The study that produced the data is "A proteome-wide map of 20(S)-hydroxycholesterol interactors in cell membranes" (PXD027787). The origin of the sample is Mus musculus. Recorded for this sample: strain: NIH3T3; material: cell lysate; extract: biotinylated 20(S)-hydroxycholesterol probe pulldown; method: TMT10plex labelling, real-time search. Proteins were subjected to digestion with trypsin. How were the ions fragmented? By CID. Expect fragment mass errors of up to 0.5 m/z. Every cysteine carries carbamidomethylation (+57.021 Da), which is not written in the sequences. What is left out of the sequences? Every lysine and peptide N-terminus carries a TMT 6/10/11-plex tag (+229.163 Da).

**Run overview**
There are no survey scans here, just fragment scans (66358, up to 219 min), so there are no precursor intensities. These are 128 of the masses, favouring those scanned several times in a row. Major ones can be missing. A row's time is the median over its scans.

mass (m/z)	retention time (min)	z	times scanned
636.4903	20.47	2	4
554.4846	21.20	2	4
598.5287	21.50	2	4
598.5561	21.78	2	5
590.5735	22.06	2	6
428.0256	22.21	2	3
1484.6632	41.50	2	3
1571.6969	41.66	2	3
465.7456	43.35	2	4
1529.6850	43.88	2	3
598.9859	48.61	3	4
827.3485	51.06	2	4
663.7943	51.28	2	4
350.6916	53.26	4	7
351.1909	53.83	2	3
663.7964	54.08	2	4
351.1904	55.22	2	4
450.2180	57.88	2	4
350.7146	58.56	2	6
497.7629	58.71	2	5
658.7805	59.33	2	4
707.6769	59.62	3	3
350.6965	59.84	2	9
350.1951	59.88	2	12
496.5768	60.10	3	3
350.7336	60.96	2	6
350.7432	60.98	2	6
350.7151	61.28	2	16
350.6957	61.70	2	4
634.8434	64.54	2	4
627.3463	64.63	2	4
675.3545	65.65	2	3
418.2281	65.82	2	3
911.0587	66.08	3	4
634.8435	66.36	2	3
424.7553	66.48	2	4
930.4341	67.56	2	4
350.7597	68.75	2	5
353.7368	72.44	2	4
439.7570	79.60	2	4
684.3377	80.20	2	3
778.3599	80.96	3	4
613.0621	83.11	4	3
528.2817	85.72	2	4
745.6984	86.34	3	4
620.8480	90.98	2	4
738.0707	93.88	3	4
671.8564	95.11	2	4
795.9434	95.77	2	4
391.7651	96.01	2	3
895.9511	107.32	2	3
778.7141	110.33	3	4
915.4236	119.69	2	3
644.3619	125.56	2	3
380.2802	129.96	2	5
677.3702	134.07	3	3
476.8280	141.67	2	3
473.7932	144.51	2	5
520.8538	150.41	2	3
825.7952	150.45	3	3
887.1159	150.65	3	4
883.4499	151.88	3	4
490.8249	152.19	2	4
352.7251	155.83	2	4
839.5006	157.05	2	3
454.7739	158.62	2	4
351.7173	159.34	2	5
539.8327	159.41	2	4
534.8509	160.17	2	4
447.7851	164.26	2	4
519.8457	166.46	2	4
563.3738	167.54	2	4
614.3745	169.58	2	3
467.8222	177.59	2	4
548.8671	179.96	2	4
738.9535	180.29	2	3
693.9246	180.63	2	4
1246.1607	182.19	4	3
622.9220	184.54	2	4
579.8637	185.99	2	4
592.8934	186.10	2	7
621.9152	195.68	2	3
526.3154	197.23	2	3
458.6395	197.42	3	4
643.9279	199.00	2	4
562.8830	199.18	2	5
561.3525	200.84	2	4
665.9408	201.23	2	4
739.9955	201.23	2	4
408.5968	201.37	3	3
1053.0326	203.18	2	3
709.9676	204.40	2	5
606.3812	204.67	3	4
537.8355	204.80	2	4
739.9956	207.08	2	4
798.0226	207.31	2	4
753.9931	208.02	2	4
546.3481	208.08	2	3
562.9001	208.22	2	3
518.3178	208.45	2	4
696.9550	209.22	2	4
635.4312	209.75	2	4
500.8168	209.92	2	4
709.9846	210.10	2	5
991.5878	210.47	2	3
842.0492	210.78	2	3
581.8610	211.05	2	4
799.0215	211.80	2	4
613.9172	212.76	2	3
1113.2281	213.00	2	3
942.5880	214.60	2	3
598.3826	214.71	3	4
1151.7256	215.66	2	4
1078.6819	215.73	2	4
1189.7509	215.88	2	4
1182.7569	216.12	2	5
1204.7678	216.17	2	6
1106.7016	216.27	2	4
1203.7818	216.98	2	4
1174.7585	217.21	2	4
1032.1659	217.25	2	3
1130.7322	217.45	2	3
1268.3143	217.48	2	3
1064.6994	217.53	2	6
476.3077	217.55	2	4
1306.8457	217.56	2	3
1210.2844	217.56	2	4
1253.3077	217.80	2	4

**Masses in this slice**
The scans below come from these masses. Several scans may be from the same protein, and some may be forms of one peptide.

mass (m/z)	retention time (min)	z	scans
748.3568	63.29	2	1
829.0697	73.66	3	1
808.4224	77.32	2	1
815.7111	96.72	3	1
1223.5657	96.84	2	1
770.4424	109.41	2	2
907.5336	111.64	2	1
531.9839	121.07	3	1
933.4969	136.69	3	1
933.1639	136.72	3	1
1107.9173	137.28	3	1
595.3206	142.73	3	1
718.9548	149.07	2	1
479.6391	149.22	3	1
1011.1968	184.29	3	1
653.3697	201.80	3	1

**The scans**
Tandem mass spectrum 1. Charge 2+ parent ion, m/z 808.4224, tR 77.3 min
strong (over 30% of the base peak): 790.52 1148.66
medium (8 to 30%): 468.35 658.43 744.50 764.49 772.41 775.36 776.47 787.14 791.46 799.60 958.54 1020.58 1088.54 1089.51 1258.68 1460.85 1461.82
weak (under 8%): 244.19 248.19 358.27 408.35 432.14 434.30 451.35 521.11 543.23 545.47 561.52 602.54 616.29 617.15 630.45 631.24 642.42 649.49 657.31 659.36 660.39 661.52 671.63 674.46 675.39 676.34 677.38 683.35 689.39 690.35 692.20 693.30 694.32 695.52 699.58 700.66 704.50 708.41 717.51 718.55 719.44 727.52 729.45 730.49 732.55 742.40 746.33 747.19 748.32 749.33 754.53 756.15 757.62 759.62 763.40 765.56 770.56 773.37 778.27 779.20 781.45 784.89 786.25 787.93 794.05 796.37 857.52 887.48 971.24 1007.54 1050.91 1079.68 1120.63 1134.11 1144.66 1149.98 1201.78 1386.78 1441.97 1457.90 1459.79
Ranking:
1. GAGGGEAGAYQPPVR: 99%
Fragment annotation: 468.35 y4, 759.62 y6, 887.48 y8, 958.54 y9, 1144.66 y11, 1258.68 y13, 358.27 b2, 658.43 b6, 729.45 b7, 857.52 b9, 1020.58 b10, 1148.66 b11, 451.35 y4-NH3, 742.40 y6-NH3, 1120.63 a11, 799.60 prec-H2O++, 659.36 b6 13C

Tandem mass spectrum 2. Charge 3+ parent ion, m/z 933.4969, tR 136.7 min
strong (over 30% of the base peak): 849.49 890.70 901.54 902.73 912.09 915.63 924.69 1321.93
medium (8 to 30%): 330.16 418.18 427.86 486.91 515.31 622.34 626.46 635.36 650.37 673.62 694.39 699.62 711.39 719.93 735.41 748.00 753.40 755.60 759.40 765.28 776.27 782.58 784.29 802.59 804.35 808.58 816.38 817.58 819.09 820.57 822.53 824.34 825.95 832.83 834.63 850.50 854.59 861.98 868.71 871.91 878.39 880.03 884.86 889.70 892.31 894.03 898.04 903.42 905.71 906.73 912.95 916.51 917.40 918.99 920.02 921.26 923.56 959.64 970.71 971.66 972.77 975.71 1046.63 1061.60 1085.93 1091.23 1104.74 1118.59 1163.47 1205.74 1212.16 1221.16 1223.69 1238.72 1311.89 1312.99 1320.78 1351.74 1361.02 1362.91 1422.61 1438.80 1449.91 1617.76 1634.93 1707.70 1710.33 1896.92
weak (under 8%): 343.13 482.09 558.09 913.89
Ranking:
1. QNYVDLVSSLSSSSEAPSQGKR via the M+1 peak: 80%
Fragment annotation: 804.35 y5, 901.54 y6, 972.77 y7, 486.91 y7++, 1362.91 y11, 1449.91 y12, 1163.47 y20++, 776.27 y20+++, 635.36 b3, 849.49 b5, 482.09 b6++, 1061.60 b7, 1896.92 b16, 515.31 y2-NH3, 330.16 a1

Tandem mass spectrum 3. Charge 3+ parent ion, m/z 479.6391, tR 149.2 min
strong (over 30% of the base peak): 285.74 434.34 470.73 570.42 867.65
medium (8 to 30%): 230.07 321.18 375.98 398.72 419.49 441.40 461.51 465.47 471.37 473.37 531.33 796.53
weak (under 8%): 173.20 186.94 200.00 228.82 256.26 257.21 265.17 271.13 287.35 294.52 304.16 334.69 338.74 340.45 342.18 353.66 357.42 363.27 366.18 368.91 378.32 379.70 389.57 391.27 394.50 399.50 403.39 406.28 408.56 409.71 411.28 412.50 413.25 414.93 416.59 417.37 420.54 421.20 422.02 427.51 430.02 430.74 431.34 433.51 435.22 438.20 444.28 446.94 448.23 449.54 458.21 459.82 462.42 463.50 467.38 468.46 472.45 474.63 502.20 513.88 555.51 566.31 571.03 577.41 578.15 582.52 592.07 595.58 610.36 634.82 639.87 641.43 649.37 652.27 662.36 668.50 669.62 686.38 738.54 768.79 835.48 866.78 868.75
Ranking:
1. IVPAWAPPK: 99%
Fragment annotation: 473.37 y2, 570.42 y3, 285.74 y3++, 641.43 y4, 321.18 y4++, 610.36 b4, 796.53 b5, 398.72 b5++, 867.65 b6, 434.34 b6++, 531.33 b8++, 868.75 b6 13C

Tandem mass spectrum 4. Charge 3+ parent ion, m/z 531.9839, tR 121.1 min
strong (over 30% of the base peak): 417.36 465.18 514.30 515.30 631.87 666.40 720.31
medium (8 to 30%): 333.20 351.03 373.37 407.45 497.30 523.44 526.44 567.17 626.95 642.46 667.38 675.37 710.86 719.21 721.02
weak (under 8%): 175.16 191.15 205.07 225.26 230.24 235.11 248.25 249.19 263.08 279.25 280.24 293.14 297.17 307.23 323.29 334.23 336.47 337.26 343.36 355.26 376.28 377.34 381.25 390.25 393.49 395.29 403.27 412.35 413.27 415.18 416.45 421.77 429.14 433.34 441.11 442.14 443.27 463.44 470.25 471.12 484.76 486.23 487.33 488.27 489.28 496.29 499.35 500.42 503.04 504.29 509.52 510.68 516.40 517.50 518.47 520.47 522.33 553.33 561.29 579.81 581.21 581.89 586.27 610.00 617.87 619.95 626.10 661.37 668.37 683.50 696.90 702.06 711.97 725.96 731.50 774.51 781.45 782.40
Ranking:
1. LKIDFGESAR: 95%
Fragment annotation: 175.16 y1, 333.20 y3, 666.40 y6, 351.03 b2++, 407.45 b3++, 465.18 b4++, 567.17 b6++, 631.87 b7++, 675.37 b8++, 710.86 b9++

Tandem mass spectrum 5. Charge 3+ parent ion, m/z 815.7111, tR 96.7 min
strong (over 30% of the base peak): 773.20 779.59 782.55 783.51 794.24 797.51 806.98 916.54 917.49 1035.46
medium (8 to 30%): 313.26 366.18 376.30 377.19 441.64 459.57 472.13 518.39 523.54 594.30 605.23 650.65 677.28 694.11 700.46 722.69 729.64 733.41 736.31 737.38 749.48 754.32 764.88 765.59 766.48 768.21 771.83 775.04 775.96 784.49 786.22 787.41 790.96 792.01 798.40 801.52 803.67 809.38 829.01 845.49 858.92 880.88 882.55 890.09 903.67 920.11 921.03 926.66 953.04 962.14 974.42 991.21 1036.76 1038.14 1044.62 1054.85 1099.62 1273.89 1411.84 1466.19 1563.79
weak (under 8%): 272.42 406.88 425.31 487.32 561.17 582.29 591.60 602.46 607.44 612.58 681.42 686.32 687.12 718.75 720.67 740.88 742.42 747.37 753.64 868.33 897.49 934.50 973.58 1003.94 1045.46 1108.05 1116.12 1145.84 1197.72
Ranking:
1. QCSPSQGPCCTAQCAFK: 99%
Fragment annotation: 376.30 y1, 523.54 y2, 594.30 y3, 754.32 y4, 882.55 y5, 764.88 y11++, 829.01 y12++, 921.03 y14++, 1044.62 y16++, 518.39 b2, 605.23 b3, 974.42 b7, 1563.79 b12, 782.55 b12++, 926.66 b14++, 962.14 b15++, 1035.46 b16++, 607.44 b9-H2O++, 773.20 b12-H2O++, 953.04 b15-H2O++, 736.31 y10++ or y4-H2O

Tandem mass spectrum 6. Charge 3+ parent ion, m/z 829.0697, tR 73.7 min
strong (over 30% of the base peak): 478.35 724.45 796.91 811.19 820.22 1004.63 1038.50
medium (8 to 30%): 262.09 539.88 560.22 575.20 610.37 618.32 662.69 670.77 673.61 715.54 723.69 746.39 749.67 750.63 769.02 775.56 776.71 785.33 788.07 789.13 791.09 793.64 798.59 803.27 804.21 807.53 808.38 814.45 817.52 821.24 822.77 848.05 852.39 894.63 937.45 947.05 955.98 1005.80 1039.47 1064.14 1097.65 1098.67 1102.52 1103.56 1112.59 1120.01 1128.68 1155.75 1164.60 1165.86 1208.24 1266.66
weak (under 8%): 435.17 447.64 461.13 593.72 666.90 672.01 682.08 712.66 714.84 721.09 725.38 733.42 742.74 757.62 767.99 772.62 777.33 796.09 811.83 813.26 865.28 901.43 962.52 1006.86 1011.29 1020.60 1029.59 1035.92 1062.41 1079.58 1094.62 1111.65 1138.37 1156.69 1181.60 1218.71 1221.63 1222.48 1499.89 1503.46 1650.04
Ranking:
1. ESESEAKLDGETASDSESR: 99%
Fragment annotation: 262.09 y2, 478.35 y4, 852.39 y8, 1038.50 y10, 1266.66 y12, 848.05 y14++, 955.98 y16++, 1064.14 y18++, 610.37 b7++, 666.90 b8++, 724.45 b9++, 817.52 b11++, 1004.63 b15++, 1112.59 b17++, 733.42 y7-H2O, 715.54 b9-H2O++, 894.63 b13-H2O++, 1103.56 b17-H2O++, 575.20 b3 or y5-H2O, 947.05 b14++ or y16-H2O++, 1039.47 y10 13C

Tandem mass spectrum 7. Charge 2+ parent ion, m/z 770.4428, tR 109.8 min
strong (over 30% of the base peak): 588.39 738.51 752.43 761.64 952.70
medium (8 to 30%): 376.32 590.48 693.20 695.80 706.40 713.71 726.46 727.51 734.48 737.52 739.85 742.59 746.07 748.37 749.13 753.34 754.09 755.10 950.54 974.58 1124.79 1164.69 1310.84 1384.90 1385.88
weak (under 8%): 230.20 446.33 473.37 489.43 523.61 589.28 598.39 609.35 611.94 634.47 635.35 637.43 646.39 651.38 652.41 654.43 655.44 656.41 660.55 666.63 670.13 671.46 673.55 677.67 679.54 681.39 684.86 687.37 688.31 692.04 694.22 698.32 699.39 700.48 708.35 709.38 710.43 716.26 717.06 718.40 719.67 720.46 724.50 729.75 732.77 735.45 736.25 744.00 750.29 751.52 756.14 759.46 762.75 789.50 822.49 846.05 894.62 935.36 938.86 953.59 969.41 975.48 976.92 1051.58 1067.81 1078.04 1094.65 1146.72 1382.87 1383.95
Ranking:
1. SVGDYAQTLK: 99%
Fragment annotation: 376.32 y1, 489.43 y2, 590.48 y3, 789.50 y5, 952.70 y6, 1124.79 y8, 473.37 b3, 588.39 b4, 822.49 b6, 950.54 b7, 1051.58 b8, 1164.69 b9, 1146.72 b9-H2O, 761.64 prec-H2O++, 589.28 b4 13C, 953.59 y6 13C

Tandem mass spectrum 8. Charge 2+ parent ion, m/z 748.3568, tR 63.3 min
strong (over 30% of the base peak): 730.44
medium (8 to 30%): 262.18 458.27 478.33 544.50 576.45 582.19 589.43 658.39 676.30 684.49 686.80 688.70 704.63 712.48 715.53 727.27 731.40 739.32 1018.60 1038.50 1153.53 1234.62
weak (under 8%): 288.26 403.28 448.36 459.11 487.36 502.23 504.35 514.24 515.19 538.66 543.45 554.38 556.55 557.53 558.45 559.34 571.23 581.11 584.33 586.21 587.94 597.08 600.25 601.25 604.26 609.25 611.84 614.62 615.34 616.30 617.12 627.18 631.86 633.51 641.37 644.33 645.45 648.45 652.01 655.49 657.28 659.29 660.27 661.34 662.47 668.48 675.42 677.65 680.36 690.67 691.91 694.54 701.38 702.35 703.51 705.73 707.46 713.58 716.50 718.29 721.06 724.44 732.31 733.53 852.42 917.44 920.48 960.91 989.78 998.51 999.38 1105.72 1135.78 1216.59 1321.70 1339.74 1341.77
Relative to scan 6, the neutral mass is about 989.49 Da lighter. Recurring here: scan 6's y2, y4, y8 and y10.
Ranking:
1. LDGETASDSESR: 99%
Fragment annotation: 262.18 y2, 478.33 y4, 680.36 y6, 852.42 y8, 1038.50 y10, 1153.53 y11, 458.27 b2, 644.33 b4, 1018.60 b8, 1105.72 b9, 1234.62 b10, 1321.70 b11, 1216.59 b10-H2O, 487.36 a3, 739.32 prec-H2O++, 459.11 b2 13C, 645.45 b4 13C

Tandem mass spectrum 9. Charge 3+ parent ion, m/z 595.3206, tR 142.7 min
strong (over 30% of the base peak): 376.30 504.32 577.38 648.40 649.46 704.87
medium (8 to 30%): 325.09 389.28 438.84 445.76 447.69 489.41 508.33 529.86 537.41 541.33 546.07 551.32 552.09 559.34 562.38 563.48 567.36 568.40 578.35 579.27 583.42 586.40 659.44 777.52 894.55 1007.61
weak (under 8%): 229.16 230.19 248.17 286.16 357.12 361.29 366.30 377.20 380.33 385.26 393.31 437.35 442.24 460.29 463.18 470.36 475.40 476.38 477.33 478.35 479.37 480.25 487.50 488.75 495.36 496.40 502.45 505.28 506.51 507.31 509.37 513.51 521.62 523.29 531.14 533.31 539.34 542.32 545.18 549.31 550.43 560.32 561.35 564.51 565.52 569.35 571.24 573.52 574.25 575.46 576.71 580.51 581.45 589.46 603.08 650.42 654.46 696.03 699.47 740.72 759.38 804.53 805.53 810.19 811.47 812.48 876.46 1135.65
Ranking:
1. TCASTGSLQWSK: 99%
Fragment annotation: 376.30 y1, 777.52 y4, 389.28 y4++, 445.76 y5++, 489.41 y6++, 562.38 b3, 894.55 b7, 447.69 b7++, 1007.61 b8, 504.32 b8++, 704.87 b11++, 438.84 b7-H2O++, 559.34 b9-H2O++ or y8-H2O++, 377.20 y1 13C

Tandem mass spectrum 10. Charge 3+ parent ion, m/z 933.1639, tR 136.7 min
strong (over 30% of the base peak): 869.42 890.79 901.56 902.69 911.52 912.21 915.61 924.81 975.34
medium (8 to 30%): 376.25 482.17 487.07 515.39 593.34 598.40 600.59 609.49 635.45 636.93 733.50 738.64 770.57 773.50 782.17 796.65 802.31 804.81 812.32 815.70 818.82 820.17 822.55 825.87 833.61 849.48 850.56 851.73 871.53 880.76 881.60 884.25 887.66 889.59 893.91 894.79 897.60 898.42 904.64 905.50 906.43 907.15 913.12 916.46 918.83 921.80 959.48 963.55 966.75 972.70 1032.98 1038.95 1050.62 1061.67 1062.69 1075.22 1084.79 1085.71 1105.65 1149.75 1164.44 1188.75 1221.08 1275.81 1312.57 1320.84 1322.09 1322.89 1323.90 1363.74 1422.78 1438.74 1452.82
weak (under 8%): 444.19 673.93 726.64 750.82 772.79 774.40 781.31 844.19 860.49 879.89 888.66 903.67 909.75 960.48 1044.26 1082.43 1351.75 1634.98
Ranking:
1. QNYVDLVSSLSSSSEAPSQGKR: 99%
Fragment annotation: 901.56 y6, 972.70 y7, 487.07 y7++, 1188.75 y9, 1275.81 y10, 782.17 y13++, 825.87 y14++, 869.42 y15++, 918.83 y16++, 975.34 y17++, 1082.43 y19++, 1221.08 y21++, 635.45 b3, 849.48 b5, 1061.67 b7, 1312.57 b21++, 515.39 y2-NH3, 909.75 y16-H2O++, 796.65 b13-H2O++, 904.64 b15-H2O++, 444.19 a2, 902.69 y6 13C, 1062.69 b7 13C

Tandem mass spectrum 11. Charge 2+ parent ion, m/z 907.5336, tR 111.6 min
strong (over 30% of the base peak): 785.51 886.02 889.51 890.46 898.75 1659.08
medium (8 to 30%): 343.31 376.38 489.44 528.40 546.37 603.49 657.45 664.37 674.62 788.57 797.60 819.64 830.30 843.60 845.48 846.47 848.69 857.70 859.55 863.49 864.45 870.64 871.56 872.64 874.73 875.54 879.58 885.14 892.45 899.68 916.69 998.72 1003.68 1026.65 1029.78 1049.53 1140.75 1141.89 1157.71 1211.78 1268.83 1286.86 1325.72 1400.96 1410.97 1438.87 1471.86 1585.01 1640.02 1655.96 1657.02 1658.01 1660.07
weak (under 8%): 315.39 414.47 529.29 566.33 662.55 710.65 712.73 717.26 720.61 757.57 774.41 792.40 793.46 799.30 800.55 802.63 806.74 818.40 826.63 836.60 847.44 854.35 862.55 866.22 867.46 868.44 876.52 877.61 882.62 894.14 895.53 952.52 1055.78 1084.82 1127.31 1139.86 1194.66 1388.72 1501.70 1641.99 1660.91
Ranking:
1. LANEQIQNAGGLK: 99%
Fragment annotation: 376.38 y1, 489.44 y2, 546.37 y3, 603.49 y4, 674.62 y5, 788.57 y6, 916.69 y7, 1029.78 y8, 1157.71 y9, 1286.86 y10, 1400.96 y11, 1471.86 y12, 343.31 b1, 414.47 b2, 528.40 b3, 657.45 b4, 785.51 b5, 1026.65 b7, 1140.75 b8, 1211.78 b9, 1325.72 b11, 1438.87 b12, 1194.66 b9-NH3, 315.39 a1, 757.57 a5, 870.64 a6, 1268.83 b10 or y10-H2O, 898.75 prec-H2O++, 529.29 b3 13C, 1141.89 b8 13C

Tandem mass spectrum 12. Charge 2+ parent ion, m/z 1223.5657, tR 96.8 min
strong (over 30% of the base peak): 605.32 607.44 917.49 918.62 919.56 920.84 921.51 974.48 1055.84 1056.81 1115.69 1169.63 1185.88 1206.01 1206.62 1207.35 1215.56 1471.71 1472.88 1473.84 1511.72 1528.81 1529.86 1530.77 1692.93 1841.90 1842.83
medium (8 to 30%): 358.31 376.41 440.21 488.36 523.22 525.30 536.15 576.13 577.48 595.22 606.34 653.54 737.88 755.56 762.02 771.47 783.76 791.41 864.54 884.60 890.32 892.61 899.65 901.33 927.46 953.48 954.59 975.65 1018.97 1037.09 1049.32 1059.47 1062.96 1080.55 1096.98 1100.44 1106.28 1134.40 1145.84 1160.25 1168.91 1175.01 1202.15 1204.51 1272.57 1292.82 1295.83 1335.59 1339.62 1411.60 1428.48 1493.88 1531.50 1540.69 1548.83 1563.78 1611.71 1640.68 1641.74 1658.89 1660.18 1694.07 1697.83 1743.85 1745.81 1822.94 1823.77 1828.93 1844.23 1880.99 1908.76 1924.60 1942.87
Ranking:
1. QCSPSQGPCCTAQCAFK via the M+1 peak: 98%
Fragment annotation: 376.41 y1, 953.48 y6, 1471.71 y10, 1528.81 y11, 1743.85 y13, 920.84 y14++, 358.31 b1, 605.32 b3, 917.49 b6, 974.48 b7, 1563.78 b12, 864.54 y5-H2O, 1511.72 y11-NH3, 771.47 b5-H2O, 1823.77 a14 or y14-NH3, 606.34 b3 13C, 954.59 y6 13C, 975.65 b7 13C, 1529.86 y11 13C

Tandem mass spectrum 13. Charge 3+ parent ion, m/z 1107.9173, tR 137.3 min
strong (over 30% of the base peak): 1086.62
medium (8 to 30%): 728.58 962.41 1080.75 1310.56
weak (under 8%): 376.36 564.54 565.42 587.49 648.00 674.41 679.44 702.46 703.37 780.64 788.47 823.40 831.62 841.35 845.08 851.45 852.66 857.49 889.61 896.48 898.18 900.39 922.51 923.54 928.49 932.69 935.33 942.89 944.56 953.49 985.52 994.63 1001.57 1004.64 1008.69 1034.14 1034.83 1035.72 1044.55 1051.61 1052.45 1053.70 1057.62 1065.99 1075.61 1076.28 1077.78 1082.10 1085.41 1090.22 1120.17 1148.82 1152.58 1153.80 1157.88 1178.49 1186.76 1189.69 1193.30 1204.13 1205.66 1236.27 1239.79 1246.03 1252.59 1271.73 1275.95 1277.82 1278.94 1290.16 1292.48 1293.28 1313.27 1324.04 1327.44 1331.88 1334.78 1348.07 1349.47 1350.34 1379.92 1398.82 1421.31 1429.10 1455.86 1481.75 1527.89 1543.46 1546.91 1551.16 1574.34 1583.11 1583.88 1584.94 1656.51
Ranking:
1. EVEDELGPKPQ(deam)LEM(ox)VTEAATDTSK: 90%
Fragment annotation: 376.36 y1, 564.54 y3, 679.44 y4, 780.64 y5, 851.45 y6, 922.51 y7, 1051.61 y8, 1398.82 y11, 1527.89 y12, 1310.56 y20++, 587.49 b3, 702.46 b4, 944.56 b6, 1001.57 b7, 1455.86 b9, 728.58 b9++, 962.41 b13++, 1080.75 b8-H2O

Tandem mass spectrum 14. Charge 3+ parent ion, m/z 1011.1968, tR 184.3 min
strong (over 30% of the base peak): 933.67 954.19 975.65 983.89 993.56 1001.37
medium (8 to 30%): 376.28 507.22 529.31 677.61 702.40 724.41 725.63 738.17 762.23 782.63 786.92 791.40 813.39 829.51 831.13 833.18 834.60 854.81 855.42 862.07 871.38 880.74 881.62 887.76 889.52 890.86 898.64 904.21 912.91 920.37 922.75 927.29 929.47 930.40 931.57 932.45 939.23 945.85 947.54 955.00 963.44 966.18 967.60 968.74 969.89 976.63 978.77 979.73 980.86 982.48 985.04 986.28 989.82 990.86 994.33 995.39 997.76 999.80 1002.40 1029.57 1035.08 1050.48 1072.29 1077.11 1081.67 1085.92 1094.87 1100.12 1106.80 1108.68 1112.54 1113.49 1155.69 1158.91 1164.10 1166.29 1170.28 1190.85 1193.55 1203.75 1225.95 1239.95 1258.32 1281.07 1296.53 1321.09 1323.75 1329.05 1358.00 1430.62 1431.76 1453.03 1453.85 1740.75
Ranking:
1. EVLMVEVENVAHEDFQVTEEVK: 99%
Fragment annotation: 376.28 y1, 834.60 y5, 933.67 y6, 1323.75 y9, 1453.03 y10, 831.13 y12++, 880.74 y13++, 702.40 b4, 1029.57 b7, 1158.91 b8

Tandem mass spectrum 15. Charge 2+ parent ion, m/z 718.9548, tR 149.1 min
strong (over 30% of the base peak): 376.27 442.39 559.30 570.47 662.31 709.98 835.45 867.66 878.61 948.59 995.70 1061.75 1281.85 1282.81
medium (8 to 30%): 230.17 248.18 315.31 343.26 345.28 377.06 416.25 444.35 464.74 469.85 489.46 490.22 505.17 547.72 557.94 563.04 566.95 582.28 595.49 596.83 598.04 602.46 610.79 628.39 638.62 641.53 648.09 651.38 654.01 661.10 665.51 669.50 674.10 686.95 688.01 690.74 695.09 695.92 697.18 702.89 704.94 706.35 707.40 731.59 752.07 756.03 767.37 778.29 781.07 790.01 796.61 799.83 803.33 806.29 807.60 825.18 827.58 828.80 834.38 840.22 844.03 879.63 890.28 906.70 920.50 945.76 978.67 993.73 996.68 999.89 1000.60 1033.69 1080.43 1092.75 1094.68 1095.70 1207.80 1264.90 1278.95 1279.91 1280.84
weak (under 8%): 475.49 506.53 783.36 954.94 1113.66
The same neutral mass as scan 3, in a different charge state and at about the same time. The peaks in common include scan 3's b5, b6, y3 and y4.
Ranking:
1. IVPAWAPPK: 95%
Fragment annotation: 376.27 y1, 570.47 y3, 641.53 y4, 827.58 y5, 995.70 y7, 1094.68 y8, 343.26 b1, 442.39 b2, 796.61 b5, 867.66 b6, 1061.75 b8, 978.67 y7-NH3, 315.31 a1, 709.98 prec-H2O++, 996.68 y7 13C, 1095.70 y8 13C

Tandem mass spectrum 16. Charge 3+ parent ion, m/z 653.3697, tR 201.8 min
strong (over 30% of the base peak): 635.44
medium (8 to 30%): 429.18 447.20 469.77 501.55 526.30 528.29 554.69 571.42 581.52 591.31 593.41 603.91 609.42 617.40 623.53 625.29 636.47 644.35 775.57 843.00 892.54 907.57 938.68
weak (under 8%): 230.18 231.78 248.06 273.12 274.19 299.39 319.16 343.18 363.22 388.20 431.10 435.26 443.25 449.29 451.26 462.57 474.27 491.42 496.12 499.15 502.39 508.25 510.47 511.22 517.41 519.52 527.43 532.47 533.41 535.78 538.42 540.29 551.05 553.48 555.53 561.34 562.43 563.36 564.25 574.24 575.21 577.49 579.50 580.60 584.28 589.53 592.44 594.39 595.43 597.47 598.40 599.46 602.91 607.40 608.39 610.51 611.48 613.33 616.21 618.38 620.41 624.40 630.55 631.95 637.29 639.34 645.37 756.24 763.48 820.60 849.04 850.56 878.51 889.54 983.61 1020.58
Ranking:
1. TIALFYLGSFDNIVR: 90%
Fragment annotation: 501.55 y4, 763.48 y6, 850.56 y7, 907.57 y8, 1020.58 y9, 775.57 b5, 938.68 b6, 526.30 b7++, 843.00 b13++, 892.54 b14++

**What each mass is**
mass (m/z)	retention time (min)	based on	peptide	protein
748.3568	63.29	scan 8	LDGETASDSESR	Cds2
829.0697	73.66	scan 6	ESESEAKLDGETASDSESR	Cds2
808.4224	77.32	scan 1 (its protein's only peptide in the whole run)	GAGGGEAGAYQPPVR	Slc25a28 (rests on one peptide)
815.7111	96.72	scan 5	QCSPSQGPCCTAQCAFK	Adam10
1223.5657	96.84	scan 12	QCSPSQGPCCTAQCAFK via the M+1 peak	Adam10
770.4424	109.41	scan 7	SVGDYAQTLK	Tmem209
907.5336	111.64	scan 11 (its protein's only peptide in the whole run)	LANEQIQNAGGLK	Antxr2 (rests on one peptide)
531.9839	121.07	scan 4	LKIDFGESAR	Gnai3
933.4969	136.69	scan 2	QNYVDLVSSLSSSSEAPSQGKR via the M+1 peak (uncertain)	Eci2, if the peptide is right
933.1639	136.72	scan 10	QNYVDLVSSLSSSSEAPSQGKR	Eci2
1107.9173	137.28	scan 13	EVEDELGPKPQ(deam)LEM(ox)VTEAATDTSK	Lonp1
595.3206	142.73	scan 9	TCASTGSLQWSK	Adam10
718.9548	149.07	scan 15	IVPAWAPPK	Mrpl45
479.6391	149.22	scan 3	IVPAWAPPK	Mrpl45
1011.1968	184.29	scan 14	EVLMVEVENVAHEDFQVTEEVK	Lonp1
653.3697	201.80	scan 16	TIALFYLGSFDNIVR	Kdsr

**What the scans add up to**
- Scans 5, 9 and 12: 2 peptides of Disintegrin and metalloproteinase domain-containing protein 10 (Adam10, O35598). These scans cover residues 503-519 and 607-618 of its 749 residues.
- Scans 6 and 8: 2 peptides of Phosphatidate cytidylyltransferase 2 (Cds2, Q99L43). These scans cover residues 19-37 of its 444 residues.
- Scans 13 and 14: 2 peptides of Lon protease homolog, mitochondrial (Lonp1, Q8CGK3). These scans cover residues 234-279 of its 949 residues.